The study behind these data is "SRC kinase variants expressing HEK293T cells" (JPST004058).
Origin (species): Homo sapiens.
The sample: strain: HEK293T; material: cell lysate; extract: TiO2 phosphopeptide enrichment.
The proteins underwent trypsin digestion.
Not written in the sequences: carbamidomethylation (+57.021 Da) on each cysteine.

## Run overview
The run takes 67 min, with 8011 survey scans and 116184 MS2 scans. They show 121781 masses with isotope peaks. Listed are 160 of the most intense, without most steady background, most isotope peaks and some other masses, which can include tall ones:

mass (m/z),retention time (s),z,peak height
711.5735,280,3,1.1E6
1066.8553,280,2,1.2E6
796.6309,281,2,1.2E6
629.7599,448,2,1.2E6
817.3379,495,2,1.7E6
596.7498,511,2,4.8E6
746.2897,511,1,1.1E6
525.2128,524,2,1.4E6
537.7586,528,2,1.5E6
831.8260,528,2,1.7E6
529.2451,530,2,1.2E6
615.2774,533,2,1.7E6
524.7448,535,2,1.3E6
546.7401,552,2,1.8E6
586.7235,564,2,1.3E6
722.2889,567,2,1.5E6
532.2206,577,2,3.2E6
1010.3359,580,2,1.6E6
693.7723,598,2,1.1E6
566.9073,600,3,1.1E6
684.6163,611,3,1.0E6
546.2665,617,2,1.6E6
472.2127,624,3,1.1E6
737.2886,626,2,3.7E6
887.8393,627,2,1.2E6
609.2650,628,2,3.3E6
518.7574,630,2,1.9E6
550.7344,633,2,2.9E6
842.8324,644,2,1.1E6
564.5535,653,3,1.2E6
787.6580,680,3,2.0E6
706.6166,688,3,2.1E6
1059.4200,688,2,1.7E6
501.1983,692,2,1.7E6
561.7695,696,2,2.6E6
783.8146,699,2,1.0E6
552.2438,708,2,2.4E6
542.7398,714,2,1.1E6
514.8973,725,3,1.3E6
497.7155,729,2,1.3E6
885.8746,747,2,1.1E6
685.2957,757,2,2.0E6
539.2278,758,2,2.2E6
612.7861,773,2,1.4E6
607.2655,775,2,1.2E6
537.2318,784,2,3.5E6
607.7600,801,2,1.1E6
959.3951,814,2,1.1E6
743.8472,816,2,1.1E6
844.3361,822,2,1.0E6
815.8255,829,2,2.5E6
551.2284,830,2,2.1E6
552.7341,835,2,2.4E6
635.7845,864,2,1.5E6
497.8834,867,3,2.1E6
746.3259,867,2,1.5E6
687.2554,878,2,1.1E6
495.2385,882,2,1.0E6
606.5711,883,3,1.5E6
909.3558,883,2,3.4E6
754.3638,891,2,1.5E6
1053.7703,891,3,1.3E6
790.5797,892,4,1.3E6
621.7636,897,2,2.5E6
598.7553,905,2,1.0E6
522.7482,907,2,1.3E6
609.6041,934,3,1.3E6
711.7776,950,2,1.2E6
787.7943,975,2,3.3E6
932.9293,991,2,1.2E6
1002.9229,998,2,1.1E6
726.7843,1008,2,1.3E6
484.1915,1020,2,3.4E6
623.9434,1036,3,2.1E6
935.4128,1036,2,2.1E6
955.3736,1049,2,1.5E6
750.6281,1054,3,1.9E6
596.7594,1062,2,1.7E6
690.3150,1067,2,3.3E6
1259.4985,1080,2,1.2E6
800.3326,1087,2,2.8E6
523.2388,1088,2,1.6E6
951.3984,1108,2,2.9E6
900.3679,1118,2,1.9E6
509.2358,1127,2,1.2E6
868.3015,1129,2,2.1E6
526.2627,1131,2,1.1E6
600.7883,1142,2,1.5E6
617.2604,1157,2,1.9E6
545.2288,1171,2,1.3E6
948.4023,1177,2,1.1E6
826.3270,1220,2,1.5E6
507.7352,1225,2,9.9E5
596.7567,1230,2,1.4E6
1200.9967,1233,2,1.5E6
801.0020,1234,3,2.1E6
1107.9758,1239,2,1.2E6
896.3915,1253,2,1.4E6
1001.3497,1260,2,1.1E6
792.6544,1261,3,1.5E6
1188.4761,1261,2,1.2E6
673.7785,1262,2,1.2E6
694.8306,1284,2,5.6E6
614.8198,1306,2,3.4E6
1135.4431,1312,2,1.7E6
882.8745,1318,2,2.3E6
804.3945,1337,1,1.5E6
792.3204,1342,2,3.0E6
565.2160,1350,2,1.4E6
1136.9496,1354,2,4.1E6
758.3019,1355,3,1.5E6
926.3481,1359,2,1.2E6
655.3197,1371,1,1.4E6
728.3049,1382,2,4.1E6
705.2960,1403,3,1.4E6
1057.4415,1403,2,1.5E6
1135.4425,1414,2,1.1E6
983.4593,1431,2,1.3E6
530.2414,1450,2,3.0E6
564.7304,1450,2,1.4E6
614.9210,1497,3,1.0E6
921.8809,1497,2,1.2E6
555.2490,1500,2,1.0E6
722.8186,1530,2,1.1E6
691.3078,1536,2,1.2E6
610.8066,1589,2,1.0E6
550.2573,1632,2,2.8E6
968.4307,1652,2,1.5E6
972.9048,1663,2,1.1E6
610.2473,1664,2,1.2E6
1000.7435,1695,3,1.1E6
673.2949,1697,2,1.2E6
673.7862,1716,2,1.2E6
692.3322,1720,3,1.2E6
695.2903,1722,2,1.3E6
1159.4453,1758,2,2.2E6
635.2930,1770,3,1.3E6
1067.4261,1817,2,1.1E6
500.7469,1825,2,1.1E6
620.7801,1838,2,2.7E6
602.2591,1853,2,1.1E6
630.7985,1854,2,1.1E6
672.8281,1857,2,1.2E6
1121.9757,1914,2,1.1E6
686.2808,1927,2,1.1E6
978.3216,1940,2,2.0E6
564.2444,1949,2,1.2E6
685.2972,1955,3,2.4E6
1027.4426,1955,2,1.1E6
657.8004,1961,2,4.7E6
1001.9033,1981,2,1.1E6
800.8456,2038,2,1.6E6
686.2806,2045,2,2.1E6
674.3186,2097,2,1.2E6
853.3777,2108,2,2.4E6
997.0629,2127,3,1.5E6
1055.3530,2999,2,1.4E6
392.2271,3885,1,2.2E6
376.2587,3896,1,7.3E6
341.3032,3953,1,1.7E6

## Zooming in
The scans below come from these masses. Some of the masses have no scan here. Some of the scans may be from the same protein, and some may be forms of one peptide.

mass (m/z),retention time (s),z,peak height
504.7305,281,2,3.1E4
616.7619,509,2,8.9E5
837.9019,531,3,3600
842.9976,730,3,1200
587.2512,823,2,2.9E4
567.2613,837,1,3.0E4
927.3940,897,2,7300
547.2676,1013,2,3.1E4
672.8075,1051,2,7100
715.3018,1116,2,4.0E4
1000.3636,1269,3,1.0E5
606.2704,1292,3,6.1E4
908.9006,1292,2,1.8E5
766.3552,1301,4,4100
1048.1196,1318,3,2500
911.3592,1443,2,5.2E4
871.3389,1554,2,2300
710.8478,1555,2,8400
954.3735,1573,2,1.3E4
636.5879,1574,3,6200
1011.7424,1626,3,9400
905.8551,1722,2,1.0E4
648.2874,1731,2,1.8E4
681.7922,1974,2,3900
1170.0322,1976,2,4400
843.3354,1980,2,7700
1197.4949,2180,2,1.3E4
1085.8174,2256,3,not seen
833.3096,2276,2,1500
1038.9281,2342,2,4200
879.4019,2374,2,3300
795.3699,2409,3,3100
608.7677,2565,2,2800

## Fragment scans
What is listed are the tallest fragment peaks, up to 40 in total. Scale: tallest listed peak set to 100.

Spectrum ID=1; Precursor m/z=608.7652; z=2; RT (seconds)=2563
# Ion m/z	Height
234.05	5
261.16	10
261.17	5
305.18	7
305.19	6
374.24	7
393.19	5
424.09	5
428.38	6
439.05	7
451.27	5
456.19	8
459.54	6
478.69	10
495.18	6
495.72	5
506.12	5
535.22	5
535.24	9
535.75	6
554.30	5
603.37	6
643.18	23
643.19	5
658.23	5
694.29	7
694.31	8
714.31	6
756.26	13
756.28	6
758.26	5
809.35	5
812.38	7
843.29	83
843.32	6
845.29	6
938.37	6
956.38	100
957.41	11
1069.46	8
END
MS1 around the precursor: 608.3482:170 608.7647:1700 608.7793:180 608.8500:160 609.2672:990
Explained peaks: 506.12 -> y3; 643.18 -> y4; 756.26 -> y5; 843.29 -> y6; 956.38 -> y7; 478.69 -> y7++; 261.16 -> b2; 374.24 -> b3; 1069.46 -> b8; 535.24 -> b8++; 938.37 -> y7-H2O
Ranked matches:
#1 FLLSLHY(ph)DE - 0.90
From: Protein NPAT (NPAT, Q14207)

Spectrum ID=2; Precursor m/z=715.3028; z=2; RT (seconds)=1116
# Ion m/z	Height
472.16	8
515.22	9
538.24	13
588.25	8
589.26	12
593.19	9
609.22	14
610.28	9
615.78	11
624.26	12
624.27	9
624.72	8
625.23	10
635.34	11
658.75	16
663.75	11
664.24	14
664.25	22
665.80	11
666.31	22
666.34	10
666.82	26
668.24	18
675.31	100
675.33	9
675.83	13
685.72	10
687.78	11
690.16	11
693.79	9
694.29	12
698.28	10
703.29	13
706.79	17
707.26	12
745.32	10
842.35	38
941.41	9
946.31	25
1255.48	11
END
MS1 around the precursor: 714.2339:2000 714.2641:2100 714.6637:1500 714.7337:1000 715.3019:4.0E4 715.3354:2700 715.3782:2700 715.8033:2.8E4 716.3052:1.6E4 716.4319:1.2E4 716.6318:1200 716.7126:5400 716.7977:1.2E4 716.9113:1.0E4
Explained peaks: 588.25 -> y4; 703.29 -> y5; 946.31 -> y6; 609.22 -> y8++; 658.75 -> y9++; 842.35 -> b6; 941.41 -> b7; 1255.48 -> b9; 472.16 -> y3-NH3; 666.31 -> precursor-H3PO4++; 706.79 -> precursor-NH3++; 666.82 -> precursor-H3PO4++ iso1
Ranked matches:
#1 IVRDY(ph)DVY(ph)AR - 0.99
From: Choline-phosphate cytidylyltransferase A (PCYT1A, P49585) (or a close relative)

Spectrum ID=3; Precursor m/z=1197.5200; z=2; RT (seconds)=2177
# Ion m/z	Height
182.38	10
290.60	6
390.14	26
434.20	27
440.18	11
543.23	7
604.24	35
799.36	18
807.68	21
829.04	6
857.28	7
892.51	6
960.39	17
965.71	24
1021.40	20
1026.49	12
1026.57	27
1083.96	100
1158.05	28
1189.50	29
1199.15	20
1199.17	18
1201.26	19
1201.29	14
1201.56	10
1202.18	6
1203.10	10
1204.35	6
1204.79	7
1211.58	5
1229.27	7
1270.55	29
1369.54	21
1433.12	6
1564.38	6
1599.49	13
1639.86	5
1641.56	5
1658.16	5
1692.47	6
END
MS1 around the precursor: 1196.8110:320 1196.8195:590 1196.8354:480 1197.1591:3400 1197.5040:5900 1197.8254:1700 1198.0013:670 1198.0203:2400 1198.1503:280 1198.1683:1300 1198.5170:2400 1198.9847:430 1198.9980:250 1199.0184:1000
Explained peaks: 390.14 -> y2; 604.24 -> y4; 960.39 -> y17++; 1026.49 -> b9
Ranked matches:
#1 IDFVAHDDIPYSSAGSDDVY(ph)K - 0.90
From: Choline-phosphate cytidylyltransferase A (PCYT1A, P49585) (or a close relative)

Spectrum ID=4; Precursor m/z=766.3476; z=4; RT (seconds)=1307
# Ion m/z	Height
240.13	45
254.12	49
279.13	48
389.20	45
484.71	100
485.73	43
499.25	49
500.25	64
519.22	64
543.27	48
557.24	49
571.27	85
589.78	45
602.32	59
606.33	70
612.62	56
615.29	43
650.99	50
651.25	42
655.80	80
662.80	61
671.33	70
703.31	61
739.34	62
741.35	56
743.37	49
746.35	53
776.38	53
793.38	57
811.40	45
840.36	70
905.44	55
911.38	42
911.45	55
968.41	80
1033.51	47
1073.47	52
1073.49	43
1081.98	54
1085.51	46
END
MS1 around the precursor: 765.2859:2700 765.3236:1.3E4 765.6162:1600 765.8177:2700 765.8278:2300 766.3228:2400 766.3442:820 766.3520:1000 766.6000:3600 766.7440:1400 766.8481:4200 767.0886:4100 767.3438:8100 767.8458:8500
Explained peaks: 602.32 -> y6; 840.36 -> y8; 911.38 -> y9; 968.41 -> y10; 484.71 -> y10++; 1081.98 -> y23++; 571.27 -> b5; 671.33 -> y7-H3PO4; 519.22 -> y11-H2O++; 1085.51 -> y13-H3PO4; 543.27 -> y13-H3PO4++; 703.31 -> y16-NH3++; 1073.47 -> y23-NH3++; 240.13 -> APA internal
Ranked matches:
#1 EELQANGSAPAADKEEPAAAGSGAAS(ph)PSAAEK - 0.90
From: Myristoylated alanine-rich C-kinase substrate (MARCKS, P29966)

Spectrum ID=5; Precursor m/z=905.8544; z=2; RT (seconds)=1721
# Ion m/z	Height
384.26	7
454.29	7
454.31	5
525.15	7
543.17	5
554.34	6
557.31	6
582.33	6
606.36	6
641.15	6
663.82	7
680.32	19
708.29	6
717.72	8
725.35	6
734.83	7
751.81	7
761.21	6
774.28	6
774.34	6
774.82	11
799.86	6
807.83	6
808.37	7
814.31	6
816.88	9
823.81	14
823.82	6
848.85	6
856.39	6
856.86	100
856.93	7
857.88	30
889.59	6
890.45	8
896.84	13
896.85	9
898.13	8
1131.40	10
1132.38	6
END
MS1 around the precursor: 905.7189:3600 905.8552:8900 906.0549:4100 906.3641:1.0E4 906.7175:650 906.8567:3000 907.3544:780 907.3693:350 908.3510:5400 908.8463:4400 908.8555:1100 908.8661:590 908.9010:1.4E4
Explained peaks: 1131.40 -> y9; 384.26 -> b3; 680.32 -> b5; 890.45 -> b7; 582.33 -> b5-H3PO4; 774.34 -> b13-H3PO4++; 814.31 -> b13-H2O++; 856.86 -> precursor-H3PO4++; 896.84 -> precursor-H2O++
Ranked matches:
#1 VRKS(ph)EPLDES(ph)DNDF - 0.90
From: Clusterin-associated protein 1 (CLUAP1, Q96AJ1)

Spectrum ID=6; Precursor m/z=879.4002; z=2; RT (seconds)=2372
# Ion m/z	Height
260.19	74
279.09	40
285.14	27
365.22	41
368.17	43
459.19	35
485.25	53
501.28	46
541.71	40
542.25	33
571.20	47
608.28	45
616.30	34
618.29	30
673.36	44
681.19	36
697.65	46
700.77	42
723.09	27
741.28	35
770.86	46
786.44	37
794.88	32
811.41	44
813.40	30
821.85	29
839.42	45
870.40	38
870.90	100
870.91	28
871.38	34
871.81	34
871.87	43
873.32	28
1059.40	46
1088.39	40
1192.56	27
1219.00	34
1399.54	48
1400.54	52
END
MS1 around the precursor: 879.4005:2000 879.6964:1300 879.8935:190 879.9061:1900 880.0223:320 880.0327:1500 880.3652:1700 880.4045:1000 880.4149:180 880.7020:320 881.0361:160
Explained peaks: 260.19 -> y2; 485.25 -> b4; 616.30 -> b5; 1088.39 -> b8; 1399.54 -> b11; 368.17 -> b3-H2O; 870.40 -> precursor-H2O++; 870.90 -> precursor-NH3++; 1400.54 -> b11 iso1
Ranked matches:
#1 HFTVMNY(ph)DPDVVLK - 0.90
From: Tubulin--tyrosine ligase-like protein 12 (TTLL12, Q14166)

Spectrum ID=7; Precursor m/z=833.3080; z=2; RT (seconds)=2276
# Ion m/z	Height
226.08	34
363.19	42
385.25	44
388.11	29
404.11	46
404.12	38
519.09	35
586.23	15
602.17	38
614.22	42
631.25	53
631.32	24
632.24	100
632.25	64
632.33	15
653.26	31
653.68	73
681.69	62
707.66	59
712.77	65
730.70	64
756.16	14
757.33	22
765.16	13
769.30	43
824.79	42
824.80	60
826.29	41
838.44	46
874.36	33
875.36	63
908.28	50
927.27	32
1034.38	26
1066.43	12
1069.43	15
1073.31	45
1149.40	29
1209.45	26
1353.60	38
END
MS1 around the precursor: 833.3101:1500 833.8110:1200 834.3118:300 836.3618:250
Explained peaks: 385.25 -> y3; 631.32 -> y5; 874.36 -> y6; 1034.38 -> y7; 1149.40 -> y8; 404.12 -> b3; 632.24 -> b5; 226.08 -> b2-H2O; 614.22 -> b5-H2O; 824.79 -> precursor-NH3++
Ranked matches:
#1 ENCLDCY(ph)MDPLR - 0.99
From: TERF1-interacting nuclear factor 2 (TINF2, Q9BSI4)

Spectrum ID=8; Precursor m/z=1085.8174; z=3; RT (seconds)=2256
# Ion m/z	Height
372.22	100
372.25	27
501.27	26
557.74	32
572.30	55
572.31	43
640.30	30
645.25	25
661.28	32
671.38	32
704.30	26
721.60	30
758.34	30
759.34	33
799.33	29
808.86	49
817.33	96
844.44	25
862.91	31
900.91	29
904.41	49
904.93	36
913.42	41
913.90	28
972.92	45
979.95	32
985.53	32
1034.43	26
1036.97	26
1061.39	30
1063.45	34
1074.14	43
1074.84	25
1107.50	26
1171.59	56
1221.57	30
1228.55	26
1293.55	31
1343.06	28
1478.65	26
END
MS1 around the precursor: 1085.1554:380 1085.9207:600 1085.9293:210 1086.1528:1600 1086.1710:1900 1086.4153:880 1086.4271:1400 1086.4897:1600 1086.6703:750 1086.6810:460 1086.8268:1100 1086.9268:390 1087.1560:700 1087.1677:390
Explained peaks: 372.22 -> y3; 501.27 -> y4; 572.31 -> y5; 985.53 -> y9; 1171.59 -> y11; 758.34 -> y13++; 808.86 -> y14++; 1107.50 -> y20++; 913.90 -> y16-H2O++; 799.33 -> b8-NH3
Ranked matches:
#1 TAQQNGDTPEAQGLDITTY(ph)GESNLVAEPQK - 0.80
#2 TAQQNGDTPEAQGLDITT(ph)YGESNLVAEPQK - 0.05
#3 something unlisted - 0.15
From: Condensin complex subunit 2 (NCAPH, Q15003)

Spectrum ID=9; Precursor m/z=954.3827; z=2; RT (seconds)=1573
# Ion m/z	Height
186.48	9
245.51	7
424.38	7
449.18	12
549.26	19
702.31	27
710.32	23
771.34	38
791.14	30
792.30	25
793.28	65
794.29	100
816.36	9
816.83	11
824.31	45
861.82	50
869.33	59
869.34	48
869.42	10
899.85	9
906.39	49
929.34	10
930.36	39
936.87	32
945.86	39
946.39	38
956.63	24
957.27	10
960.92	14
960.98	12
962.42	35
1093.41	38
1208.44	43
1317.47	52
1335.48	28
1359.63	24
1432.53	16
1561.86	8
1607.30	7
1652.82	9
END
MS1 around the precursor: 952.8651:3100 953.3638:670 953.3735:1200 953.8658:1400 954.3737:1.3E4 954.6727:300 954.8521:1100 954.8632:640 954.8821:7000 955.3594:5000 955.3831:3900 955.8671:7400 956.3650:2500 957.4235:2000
Explained peaks: 549.26 -> y5; 929.34 -> y7; 1335.48 -> y10; 869.33 -> y13++; 702.31 -> b6; 816.36 -> b7; 1317.47 -> y10-H2O; 945.86 -> precursor-NH3++
Ranked matches:
#1 GICELENYHY(ph)GEESK - 0.55
#2 GICELENY(ph)HYGEESK - 0.30
#3 something unlisted - 0.15
From: Cyclin-dependent kinase 2-interacting protein (CINP, Q9BW66)

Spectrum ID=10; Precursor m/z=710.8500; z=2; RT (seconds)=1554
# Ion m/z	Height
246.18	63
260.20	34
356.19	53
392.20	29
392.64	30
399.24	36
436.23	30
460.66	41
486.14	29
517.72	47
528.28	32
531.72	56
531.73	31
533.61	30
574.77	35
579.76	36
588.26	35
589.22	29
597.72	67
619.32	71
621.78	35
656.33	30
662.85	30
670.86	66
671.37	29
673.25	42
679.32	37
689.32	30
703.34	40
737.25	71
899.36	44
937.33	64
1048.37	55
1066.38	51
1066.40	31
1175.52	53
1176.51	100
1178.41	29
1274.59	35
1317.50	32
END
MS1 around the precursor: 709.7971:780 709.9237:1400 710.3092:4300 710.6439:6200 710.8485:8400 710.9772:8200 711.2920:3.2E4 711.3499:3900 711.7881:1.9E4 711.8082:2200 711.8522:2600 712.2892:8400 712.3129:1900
Explained peaks: 246.18 -> y2; 656.33 -> b5; 899.36 -> b6; 531.72 -> b7++; 1175.52 -> b8; 588.26 -> b8++; 1274.59 -> b9
Ranked matches:
#1 IREQEY(ph)YLVK - 0.95
From: Histone-lysine N-methyltransferase SUV39H1 (SUV39H1, O43463)

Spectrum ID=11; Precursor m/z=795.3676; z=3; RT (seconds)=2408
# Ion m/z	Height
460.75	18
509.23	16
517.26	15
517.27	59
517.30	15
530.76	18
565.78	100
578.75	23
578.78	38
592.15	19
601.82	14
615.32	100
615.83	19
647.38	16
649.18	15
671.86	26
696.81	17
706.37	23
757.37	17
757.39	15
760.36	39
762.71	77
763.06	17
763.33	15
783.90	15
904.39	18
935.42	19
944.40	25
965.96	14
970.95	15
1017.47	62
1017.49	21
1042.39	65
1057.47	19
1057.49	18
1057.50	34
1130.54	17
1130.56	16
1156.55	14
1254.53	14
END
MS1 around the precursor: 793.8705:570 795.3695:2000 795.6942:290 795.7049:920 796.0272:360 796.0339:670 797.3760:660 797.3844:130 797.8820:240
Explained peaks: 517.27 -> y5; 760.36 -> y7; 1042.39 -> y9; 1254.53 -> y11; 904.39 -> b8; 1017.49 -> b9; 1130.56 -> b10; 565.78 -> b10++; 615.32 -> b11++; 671.86 -> b12++; 944.40 -> y9-H3PO4; 1057.49 -> y10-H3PO4; 1156.55 -> y11-H3PO4; 578.78 -> y11-H3PO4++; 706.37 -> b13-H3PO4++; 762.71 -> precursor-H3PO4+++
Ranked matches:
#1 GRLTPS(ph)PDIIVLS(ph)DNEASSPR - 0.70
#2 GRLT(ph)PSPDIIVLS(ph)DNEASSPR - 0.20
From: Transcriptional repressor p66-beta (GATAD2B, Q8WXI9)

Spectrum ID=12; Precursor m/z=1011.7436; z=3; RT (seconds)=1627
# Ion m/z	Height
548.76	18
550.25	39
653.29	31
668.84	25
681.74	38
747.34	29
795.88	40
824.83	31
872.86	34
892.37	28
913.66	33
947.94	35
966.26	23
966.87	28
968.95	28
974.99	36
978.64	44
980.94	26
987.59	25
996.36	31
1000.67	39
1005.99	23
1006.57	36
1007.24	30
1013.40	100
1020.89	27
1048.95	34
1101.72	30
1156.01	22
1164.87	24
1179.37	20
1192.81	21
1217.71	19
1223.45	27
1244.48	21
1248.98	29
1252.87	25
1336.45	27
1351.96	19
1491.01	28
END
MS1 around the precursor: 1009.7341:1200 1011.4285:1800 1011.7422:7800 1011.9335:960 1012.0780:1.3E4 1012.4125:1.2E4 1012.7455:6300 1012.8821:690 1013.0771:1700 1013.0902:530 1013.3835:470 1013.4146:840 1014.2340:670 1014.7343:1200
Explained peaks: none
Ranked matches: unknown

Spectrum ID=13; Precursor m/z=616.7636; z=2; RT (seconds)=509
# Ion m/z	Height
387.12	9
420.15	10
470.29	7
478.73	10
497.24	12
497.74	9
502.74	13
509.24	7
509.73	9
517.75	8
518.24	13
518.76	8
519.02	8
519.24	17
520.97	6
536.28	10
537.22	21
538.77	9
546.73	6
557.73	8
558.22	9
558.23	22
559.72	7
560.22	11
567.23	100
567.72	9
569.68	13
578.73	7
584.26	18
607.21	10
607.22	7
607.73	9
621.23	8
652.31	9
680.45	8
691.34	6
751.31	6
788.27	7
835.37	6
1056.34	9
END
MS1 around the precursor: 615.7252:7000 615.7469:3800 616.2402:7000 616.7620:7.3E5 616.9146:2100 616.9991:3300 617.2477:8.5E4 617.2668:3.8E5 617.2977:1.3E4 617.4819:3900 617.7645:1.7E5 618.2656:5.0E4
Explained peaks: none
Ranked matches: no peptide assigned

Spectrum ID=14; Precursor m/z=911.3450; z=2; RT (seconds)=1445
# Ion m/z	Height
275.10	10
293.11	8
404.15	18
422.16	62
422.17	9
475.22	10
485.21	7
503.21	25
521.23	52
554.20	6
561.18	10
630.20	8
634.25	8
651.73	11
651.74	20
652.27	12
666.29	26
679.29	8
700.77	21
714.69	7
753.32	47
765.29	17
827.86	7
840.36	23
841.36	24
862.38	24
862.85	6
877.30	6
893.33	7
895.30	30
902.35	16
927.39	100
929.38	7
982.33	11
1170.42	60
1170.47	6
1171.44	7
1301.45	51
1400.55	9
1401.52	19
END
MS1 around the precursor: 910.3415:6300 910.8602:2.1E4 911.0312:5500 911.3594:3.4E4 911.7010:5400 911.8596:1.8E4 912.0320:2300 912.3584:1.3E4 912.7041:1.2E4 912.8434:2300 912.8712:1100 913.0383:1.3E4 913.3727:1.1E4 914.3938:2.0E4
Explained peaks: 666.29 -> y5; 753.32 -> y6; 840.36 -> y7; 927.39 -> y8; 1170.42 -> y9; 1301.45 -> y10; 1400.55 -> y11; 700.77 -> y11++; 765.29 -> y12++; 293.11 -> b2; 422.16 -> b3; 521.23 -> b4; 652.27 -> b5; 895.30 -> b6; 982.33 -> b7; 404.15 -> b3-H2O; 503.21 -> b4-H2O; 634.25 -> b5-H2O; 902.35 -> precursor-H2O++; 561.18 -> VMY(ph)S internal; 841.36 -> y7 iso1
Ranked matches:
#1 EYEVMY(ph)SSSCETTR - 0.99
From: La-related protein 4 (LARP4, Q71RC2)

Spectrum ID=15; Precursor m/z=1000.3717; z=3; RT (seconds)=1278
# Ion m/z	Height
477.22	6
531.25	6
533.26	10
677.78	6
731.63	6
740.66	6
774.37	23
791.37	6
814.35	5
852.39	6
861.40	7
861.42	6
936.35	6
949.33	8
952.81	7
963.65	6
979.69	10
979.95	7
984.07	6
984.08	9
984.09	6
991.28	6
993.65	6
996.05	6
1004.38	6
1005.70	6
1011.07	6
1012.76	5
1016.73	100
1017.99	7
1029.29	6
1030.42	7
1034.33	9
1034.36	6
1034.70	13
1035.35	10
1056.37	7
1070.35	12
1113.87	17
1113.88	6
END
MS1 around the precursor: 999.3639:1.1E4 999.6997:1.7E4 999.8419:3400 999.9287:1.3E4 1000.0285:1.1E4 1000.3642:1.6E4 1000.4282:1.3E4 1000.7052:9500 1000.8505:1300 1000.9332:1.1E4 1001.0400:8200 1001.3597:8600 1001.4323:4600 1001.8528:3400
Explained peaks: 774.37 -> y7; 861.40 -> y8; 531.25 -> y10++; 1034.33 -> b17++
Ranked matches:
#1 HDYDDSSEEQSAEDSY(ph)EASPGSETQR - 0.35
#2 HDY(ph)DDSSEEQSAEDSYEASPGSETQR - 0.15
#3 something unlisted - 0.50
From: RNA-binding protein 10 (RBM10, P98175), if the peptide is right

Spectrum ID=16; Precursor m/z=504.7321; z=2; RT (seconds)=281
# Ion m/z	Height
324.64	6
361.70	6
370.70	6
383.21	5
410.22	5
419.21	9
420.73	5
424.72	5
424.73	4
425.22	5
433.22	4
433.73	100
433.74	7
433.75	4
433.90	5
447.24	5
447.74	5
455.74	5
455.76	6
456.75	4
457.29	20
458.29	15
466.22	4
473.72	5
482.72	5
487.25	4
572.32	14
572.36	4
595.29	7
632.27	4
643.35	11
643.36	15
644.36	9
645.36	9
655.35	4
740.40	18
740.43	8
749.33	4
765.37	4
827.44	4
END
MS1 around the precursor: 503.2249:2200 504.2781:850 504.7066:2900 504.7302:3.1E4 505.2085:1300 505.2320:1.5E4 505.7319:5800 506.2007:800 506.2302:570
Explained peaks: 457.29 -> y4; 643.35 -> y6; 740.40 -> y7; 370.70 -> y7++; 361.70 -> y7-H2O++; 455.74 -> precursor-H3PO4++
Ranked matches:
#1 TS(ph)PADGKPR - 0.60
#2 T(ph)SPADGKPR - 0.35
From: Ankyrin-3 (ANK3, Q12955)

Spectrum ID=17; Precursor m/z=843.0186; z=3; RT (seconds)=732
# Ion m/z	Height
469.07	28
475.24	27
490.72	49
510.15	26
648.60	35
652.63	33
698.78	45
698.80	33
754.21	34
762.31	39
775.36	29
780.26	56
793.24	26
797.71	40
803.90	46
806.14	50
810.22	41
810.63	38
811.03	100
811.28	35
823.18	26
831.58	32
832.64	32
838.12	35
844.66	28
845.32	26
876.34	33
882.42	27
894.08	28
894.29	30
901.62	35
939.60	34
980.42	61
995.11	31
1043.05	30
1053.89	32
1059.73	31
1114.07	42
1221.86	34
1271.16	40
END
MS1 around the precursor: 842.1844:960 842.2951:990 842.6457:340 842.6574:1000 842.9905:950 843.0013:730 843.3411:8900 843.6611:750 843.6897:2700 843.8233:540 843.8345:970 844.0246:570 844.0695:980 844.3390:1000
Explained peaks: none
Ranked matches: no confident match

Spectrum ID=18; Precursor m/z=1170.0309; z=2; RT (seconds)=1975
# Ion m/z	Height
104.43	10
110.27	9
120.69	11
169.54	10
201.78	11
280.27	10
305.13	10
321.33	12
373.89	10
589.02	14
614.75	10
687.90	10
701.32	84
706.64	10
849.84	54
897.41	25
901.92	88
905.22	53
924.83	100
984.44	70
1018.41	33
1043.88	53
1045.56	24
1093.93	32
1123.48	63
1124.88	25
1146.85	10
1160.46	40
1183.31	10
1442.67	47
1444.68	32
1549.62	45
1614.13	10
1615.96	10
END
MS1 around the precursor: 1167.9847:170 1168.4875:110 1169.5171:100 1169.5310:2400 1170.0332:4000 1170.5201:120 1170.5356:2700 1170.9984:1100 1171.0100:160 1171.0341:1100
Explained peaks: 897.41 -> y9; 984.44 -> y10; 1442.67 -> b12
Ranked matches:
#1 IHDLREQMMNSSM(ox)SSGSGSLR - 0.50
#2 IHDLREQMM(ox)NSSMSSGSGSLR - 0.05
#3 something unlisted - 0.45
From: Isoform 2 of Disks large homolog 3 (DLG3, Q92796-2) (or a close relative), if the peptide is right

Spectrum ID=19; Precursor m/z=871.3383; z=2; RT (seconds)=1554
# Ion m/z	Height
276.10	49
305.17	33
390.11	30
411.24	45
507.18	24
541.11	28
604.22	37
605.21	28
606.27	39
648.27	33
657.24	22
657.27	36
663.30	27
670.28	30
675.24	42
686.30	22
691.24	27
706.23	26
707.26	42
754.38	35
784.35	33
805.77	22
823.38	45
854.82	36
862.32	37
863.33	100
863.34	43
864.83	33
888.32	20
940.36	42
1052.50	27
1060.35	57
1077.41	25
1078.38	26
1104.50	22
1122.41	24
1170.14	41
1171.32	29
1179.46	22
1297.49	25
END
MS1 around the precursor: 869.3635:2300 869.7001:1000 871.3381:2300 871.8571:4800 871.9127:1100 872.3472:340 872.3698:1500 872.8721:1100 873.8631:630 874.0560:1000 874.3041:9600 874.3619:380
Explained peaks: 604.22 -> y4; 675.24 -> y5; 276.10 -> b2; 657.24 -> y5-H2O; 1060.35 -> y8-NH3; 648.27 -> b5-NH3; 862.32 -> precursor-H2O++
Ranked matches:
#1 QM(ox)EFLCNQAGY(ph)ER - 0.90
From: NGFI-A-binding protein 1 (NAB1, Q13506)

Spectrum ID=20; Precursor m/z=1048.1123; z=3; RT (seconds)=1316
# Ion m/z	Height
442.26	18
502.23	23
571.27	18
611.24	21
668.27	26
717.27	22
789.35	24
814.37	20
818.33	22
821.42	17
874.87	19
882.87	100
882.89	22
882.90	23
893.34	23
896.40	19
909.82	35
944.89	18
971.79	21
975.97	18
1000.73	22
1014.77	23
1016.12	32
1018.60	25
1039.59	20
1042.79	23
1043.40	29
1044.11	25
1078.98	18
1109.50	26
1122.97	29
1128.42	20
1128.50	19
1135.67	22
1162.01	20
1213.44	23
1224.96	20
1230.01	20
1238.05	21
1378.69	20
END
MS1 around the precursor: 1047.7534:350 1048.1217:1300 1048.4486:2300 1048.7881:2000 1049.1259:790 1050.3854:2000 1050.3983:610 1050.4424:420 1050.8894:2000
Explained peaks: 944.89 -> y19++; 571.27 -> b5; 975.97 -> b20++; 896.40 -> b18-NH3++
Ranked matches:
#1 EELQANGSAPAADKEEPAAAGS(ph)GAAS(ph)PSAAEK - 0.20
#2 EELQANGSAPAADKEEPAAAGSGAAS(ph)PS(ph)AAEK - 0.15
#3 EELQANGS(ph)APAADKEEPAAAGSGAAS(ph)PSAAEK - 0.15
#4 QHPPADSSVTMEDMNEYSNIEEFAEGSK - 0.10
#5 something unlisted - 0.40
From: Myristoylated alanine-rich C-kinase substrate (MARCKS, P29966), if the peptide is right

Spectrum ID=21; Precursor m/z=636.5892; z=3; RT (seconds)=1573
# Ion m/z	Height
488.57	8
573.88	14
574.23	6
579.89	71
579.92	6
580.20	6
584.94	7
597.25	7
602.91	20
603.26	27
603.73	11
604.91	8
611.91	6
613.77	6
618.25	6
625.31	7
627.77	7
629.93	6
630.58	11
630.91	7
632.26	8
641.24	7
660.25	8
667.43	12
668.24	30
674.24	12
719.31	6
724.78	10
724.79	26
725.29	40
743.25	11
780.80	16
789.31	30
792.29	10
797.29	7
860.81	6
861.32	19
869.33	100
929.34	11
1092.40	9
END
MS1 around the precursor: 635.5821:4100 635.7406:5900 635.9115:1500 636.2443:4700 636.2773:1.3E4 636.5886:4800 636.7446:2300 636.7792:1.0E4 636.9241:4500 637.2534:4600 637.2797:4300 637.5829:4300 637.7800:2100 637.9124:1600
Explained peaks: 792.29 -> y6; 929.34 -> y7; 1092.40 -> y8; 603.73 -> y9++; 668.24 -> y10++; 724.79 -> y11++; 789.31 -> y12++; 869.33 -> y13++; 579.89 -> y13+++; 780.80 -> y12-NH3++; 860.81 -> y13-NH3++; 630.58 -> precursor-H2O+++; 630.91 -> precursor-NH3+++
Ranked matches:
#1 GICELENYHY(ph)GEESK - 0.98
From: Cyclin-dependent kinase 2-interacting protein (CINP, Q9BW66)

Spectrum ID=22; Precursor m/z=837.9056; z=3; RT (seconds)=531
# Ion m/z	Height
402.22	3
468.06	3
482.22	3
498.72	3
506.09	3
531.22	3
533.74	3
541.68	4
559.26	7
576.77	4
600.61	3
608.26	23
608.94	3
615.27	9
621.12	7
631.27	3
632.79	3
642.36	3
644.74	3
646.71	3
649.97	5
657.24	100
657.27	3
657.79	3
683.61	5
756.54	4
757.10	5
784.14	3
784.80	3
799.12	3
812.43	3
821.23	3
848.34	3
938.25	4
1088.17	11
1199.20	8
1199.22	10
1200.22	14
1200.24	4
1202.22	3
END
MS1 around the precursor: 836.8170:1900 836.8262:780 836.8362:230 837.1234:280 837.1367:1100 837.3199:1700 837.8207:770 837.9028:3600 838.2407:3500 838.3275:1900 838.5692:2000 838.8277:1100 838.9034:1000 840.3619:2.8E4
Explained peaks: none
Ranked matches: unassigned

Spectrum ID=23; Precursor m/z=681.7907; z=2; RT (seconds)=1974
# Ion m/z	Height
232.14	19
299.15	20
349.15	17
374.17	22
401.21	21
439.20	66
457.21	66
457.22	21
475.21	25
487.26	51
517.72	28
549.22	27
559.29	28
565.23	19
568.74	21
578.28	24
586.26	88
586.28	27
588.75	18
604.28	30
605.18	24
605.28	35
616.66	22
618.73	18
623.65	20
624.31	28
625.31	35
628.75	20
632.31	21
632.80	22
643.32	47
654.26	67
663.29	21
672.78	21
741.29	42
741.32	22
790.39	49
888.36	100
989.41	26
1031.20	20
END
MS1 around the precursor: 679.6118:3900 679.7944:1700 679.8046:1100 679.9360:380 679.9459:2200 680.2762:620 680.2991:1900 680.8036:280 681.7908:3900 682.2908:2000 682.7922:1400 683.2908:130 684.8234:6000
Explained peaks: 232.14 -> y2; 487.26 -> y5; 654.26 -> y6; 741.29 -> y7; 888.36 -> y8; 989.41 -> y9; 568.74 -> y10++; 374.17 -> b3; 643.32 -> y7-H3PO4; 790.39 -> y8-H3PO4; 457.21 -> b4-H2O; 604.28 -> b5-H2O; 632.80 -> precursor-H3PO4++; 672.78 -> precursor-H2O++
Ranked matches:
#1 EPFTFSS(ph)PASGR - 0.98
From: Transcription initiation factor TFIID subunit 2 (TAF2, Q6P1X5)

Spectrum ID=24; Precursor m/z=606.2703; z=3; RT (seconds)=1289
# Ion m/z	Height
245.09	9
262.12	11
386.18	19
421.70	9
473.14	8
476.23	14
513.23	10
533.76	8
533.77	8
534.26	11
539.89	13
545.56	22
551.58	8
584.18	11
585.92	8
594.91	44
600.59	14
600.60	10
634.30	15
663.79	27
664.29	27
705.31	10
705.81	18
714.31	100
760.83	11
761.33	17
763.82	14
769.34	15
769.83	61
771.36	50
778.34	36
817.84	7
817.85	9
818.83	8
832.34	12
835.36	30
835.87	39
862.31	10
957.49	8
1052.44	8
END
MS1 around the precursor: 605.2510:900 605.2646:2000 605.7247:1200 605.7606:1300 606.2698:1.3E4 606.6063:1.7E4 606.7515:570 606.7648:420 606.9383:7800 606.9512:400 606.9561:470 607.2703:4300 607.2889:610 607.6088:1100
Explained peaks: 476.23 -> y4; 634.30 -> y6; 771.36 -> y7; 386.18 -> y7++; 421.70 -> y8++; 663.79 -> y11++; 714.31 -> y12++; 778.34 -> y13++; 835.36 -> y14++; 262.12 -> b2; 862.31 -> b6; 533.76 -> y10-NH3++; 705.31 -> y12-H2O++; 705.81 -> y12-NH3++; 769.34 -> y13-H2O++; 769.83 -> y13-NH3++; 600.59 -> precursor-NH3+++; 473.14 -> QTY(ph) internal; 664.29 -> y11++ iso1; 835.87 -> y14++ iso1
Ranked matches:
#1 FNQTY(ph)QLAHGTAEEK - 0.99
From: Tubulin--tyrosine ligase-like protein 12 (TTLL12, Q14166)

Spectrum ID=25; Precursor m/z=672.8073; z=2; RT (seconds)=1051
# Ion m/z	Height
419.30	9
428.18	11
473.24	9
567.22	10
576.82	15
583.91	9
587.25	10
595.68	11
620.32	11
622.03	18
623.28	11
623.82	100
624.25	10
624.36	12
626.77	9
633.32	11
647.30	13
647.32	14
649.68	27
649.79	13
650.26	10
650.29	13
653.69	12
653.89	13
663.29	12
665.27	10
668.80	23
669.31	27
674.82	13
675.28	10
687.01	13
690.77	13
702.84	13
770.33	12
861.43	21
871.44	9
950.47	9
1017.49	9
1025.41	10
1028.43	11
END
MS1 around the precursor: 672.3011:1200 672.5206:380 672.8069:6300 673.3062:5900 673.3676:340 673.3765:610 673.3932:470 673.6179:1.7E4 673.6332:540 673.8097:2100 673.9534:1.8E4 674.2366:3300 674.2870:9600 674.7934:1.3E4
Explained peaks: 861.43 -> y7; 1028.43 -> y8; 1017.49 -> y9-H3PO4; 473.24 -> b5-H3PO4; 623.82 -> precursor-H3PO4++
Ranked matches:
#1 TKSS(ph)SEEVLER - 0.75
#2 TKS(ph)SSEEVLER - 0.10
#3 something unlisted - 0.15
From: Sodium/hydrogen exchanger 7 (SLC9A7, Q96T83)

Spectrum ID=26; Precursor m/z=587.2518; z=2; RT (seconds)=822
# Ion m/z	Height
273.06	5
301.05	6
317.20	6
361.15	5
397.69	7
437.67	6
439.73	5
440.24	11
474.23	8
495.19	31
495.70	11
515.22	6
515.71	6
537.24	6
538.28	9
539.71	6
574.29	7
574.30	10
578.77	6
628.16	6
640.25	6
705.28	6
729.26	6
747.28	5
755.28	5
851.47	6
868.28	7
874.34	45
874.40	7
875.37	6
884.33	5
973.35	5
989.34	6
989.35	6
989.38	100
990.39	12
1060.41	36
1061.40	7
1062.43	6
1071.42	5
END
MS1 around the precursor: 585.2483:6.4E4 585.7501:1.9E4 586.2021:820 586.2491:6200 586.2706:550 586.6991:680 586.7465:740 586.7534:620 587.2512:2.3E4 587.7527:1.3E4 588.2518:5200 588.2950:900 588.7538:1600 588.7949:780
Explained peaks: 574.30 -> y5; 874.34 -> y7; 437.67 -> y7++; 989.38 -> y8; 495.19 -> y8++; 1060.41 -> y9; 729.26 -> b6
Ranked matches:
#1 IADGY(ph)EQAAR - 0.99
From: T-complex protein 1 subunit epsilon (CCT5, P48643)

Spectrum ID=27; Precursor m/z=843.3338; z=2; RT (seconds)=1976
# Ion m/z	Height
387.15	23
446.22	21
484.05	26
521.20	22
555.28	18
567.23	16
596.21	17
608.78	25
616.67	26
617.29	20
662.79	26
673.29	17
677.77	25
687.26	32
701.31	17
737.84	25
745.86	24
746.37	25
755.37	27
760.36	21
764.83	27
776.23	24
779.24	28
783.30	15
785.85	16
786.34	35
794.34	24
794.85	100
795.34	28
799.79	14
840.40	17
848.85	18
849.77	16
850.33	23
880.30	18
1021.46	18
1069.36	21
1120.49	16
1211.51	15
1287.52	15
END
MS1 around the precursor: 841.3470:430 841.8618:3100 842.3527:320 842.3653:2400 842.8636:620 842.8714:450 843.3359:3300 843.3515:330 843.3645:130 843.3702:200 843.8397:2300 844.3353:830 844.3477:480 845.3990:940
Explained peaks: 567.23 -> y5; 1069.36 -> y9; 617.29 -> b5; 1287.52 -> b11; 701.31 -> b6-NH3; 1021.46 -> b9-H3PO4; 794.34 -> precursor-H3PO4++
Ranked matches:
#1 DKEPFTFSS(ph)PAS(ph)GR - 0.50
#2 DKEPFTFS(ph)SPAS(ph)GR - 0.05
#3 something unlisted - 0.45
From: Transcription initiation factor TFIID subunit 2 (TAF2, Q6P1X5), if the peptide is right

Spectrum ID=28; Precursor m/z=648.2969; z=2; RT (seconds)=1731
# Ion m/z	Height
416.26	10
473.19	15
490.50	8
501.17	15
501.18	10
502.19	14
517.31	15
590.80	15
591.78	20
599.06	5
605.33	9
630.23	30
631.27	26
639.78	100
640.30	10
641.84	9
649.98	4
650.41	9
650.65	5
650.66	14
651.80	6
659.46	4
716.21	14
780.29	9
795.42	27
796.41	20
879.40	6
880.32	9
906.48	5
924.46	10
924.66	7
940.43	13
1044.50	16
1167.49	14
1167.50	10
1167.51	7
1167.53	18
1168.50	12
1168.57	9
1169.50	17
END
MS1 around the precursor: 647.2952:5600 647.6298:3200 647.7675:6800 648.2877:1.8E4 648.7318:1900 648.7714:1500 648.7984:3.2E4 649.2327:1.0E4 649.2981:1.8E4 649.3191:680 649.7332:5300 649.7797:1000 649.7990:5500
Explained peaks: 416.26 -> y3; 517.31 -> y4; 795.42 -> y6; 924.46 -> y7; 1167.50 -> y8; 501.18 -> b3; 880.32 -> b6; 630.23 -> b4-H2O; 639.78 -> precursor-NH3++; 1168.50 -> y8 iso1; 1169.50 -> y8 iso2
Ranked matches:
#1 KY(ph)EFMTIQR - 0.99
From: Coiled-coil domain-containing protein 138 (CCDC138, Q96M89)

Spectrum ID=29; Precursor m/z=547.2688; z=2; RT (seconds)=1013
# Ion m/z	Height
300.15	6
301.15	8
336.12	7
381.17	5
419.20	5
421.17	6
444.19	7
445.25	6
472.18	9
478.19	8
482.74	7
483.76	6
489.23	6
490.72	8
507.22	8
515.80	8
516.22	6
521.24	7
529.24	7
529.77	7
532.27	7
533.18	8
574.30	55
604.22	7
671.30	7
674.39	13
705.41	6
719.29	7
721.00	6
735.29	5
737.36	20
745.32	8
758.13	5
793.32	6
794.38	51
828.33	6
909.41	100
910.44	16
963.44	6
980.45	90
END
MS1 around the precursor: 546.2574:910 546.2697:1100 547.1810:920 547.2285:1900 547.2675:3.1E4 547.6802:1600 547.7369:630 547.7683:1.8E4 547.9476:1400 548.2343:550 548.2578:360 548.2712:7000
Compared with scan 26, this peptide measures about 79.97 Da lighter. Recurring here: scan 26's y5. Moved by the same mass: that scan's y7 to 794.38, y8 to 909.41, y9 to 980.45.
Explained peaks: 445.25 -> y4; 574.30 -> y5; 737.36 -> y6; 794.38 -> y7; 909.41 -> y8; 980.45 -> y9; 490.72 -> y9++; 300.15 -> b3; 421.17 -> YEQ internal; 478.19 -> GYEQ internal
Ranked matches:
#1 IADGYEQAAR - 0.99
From: T-complex protein 1 subunit epsilon (CCT5, P48643)

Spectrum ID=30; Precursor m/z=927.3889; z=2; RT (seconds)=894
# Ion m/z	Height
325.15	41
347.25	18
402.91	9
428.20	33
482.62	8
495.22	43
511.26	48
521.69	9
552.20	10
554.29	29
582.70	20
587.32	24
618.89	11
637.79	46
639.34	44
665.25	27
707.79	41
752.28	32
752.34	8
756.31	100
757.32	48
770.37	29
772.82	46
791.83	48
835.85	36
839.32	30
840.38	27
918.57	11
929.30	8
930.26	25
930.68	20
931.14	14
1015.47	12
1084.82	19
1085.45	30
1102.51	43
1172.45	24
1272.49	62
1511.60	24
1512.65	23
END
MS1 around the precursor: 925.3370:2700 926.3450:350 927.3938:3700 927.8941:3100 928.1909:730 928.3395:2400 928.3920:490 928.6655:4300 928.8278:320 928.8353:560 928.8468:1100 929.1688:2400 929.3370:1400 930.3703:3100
Explained peaks: 665.25 -> y5; 752.28 -> y6; 839.32 -> y7; 1272.49 -> y12; 707.79 -> y14++; 1511.60 -> y15; 756.31 -> y15++; 791.83 -> y16++; 511.26 -> b6; 770.37 -> b9; 1015.47 -> b12; 1102.51 -> b13; 325.15 -> b4-H2O; 752.34 -> b9-H2O
Ranked matches:
#1 SPSAPAATSSASSSTSSY(ph)K - 0.90
From: Leucine-rich repeat-containing protein 41 (LRRC41, Q15345)

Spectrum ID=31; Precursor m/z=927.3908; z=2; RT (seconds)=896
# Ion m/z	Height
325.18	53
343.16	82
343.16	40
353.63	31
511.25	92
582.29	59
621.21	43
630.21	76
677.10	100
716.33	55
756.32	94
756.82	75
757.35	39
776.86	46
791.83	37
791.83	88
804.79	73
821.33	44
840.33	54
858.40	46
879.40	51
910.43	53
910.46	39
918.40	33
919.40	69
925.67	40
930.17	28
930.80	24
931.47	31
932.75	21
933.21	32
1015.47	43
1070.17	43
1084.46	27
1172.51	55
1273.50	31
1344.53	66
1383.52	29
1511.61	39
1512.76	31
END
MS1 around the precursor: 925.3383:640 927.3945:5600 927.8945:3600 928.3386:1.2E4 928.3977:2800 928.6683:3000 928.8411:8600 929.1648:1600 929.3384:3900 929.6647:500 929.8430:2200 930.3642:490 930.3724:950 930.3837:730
The same precursor as scan 30 and at about the same time. Shared peaks include scan 30's b6, b12, y15++ and y16++.
Explained peaks: 756.32 -> y15++; 791.83 -> y16++; 343.16 -> b4; 511.25 -> b6; 582.29 -> b7; 1015.47 -> b12; 910.43 -> b11-H2O
Ranked matches:
#1 SPSAPAATSSASSSTSSY(ph)K - 0.75
#2 something unlisted - 0.25
From: Leucine-rich repeat-containing protein 41 (LRRC41, Q15345), if the peptide is right

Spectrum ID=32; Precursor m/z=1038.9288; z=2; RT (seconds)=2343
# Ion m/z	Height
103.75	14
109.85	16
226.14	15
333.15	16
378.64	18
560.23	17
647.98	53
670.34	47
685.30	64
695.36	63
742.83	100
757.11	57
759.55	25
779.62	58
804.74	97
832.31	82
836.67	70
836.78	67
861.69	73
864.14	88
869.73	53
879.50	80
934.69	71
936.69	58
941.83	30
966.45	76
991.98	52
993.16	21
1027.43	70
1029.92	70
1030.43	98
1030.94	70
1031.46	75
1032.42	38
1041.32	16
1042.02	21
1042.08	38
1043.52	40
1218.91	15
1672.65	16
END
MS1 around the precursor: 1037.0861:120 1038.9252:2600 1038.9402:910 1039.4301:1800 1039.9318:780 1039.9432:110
Explained peaks: 695.36 -> y5; 1027.43 -> y8; 670.34 -> b7; 1032.42 -> b9-H2O; 1029.92 -> precursor-H2O++; 1030.43 -> precursor-NH3++
Ranked matches:
#1 EGGVIVDY(ph)HGCDFFPER - 0.60
#2 something unlisted - 0.40
From: Adenylate kinase isoenzyme 6 (AK6, Q9Y3D8), if the peptide is right

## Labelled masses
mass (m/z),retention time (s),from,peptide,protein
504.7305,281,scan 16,TS(ph)PADGKPR (site uncertain),ANK3
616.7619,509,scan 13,not assigned,-
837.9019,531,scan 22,not assigned,-
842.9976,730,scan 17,not assigned,-
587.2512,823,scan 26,IADGY(ph)EQAAR,CCT5
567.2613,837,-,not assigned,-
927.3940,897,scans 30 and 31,SPSAPAATSSASSSTSSY(ph)K,LRRC41
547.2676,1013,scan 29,IADGYEQAAR,CCT5
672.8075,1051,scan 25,TKSS(ph)SEEVLER (site uncertain),SLC9A7
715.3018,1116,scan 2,IVRDY(ph)DVY(ph)AR,PCYT1A (or a close relative)
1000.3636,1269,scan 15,HDYDDSSEEQSAEDSY(ph)EASPGSETQR (only a guess),"RBM10, if the peptide is right"
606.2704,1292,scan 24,FNQTY(ph)QLAHGTAEEK,TTLL12
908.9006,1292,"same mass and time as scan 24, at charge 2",FNQTY(ph)QLAHGTAEEK,TTLL12
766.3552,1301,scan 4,EELQANGSAPAADKEEPAAAGSGAAS(ph)PSAAEK,MARCKS
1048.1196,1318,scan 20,EELQANGSAPAADKEEPAAAGS(ph)GAAS(ph)PSAAEK (only a guess),"MARCKS, if the peptide is right"
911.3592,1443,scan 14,EYEVMY(ph)SSSCETTR,LARP4
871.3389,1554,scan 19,QM(ox)EFLCNQAGY(ph)ER,NAB1
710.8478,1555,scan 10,IREQEY(ph)YLVK,SUV39H1
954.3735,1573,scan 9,GICELENYHY(ph)GEESK (site uncertain),CINP
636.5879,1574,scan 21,GICELENYHY(ph)GEESK,CINP
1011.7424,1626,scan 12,not assigned,-
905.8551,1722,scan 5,VRKS(ph)EPLDES(ph)DNDF,CLUAP1
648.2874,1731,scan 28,KY(ph)EFMTIQR,CCDC138
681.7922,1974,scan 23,EPFTFSS(ph)PASGR,TAF2
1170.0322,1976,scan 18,IHDLREQMMNSSM(ox)SSGSGSLR (only a guess),"DLG3 (or a close relative), if the peptide is right"
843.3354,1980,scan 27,DKEPFTFSS(ph)PAS(ph)GR (only a guess),"TAF2, if the peptide is right"
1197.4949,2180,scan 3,IDFVAHDDIPYSSAGSDDVY(ph)K,PCYT1A (or a close relative)
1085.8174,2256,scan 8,TAQQNGDTPEAQGLDITTY(ph)GESNLVAEPQK (site uncertain),NCAPH
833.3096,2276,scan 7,ENCLDCY(ph)MDPLR,TINF2
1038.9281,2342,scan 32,EGGVIVDY(ph)HGCDFFPER (uncertain),"AK6, if the peptide is right"
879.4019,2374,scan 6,HFTVMNY(ph)DPDVVLK,TTLL12
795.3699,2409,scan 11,GRLTPS(ph)PDIIVLS(ph)DNEASSPR (site uncertain),GATAD2B
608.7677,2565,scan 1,FLLSLHY(ph)DE,NPAT

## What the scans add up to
- Scans 2 and 3: 2 peptides of Choline-phosphate cytidylyltransferase A (PCYT1A, P49585). These scans cover residues 163-183 and 209-218 of its 367 residues. Each could also come from a close relative.
- Scans 6 and 24: 2 peptides of Tubulin--tyrosine ligase-like protein 12 (TTLL12, Q14166). These scans cover residues 173-187 and 511-524 of its 644 residues.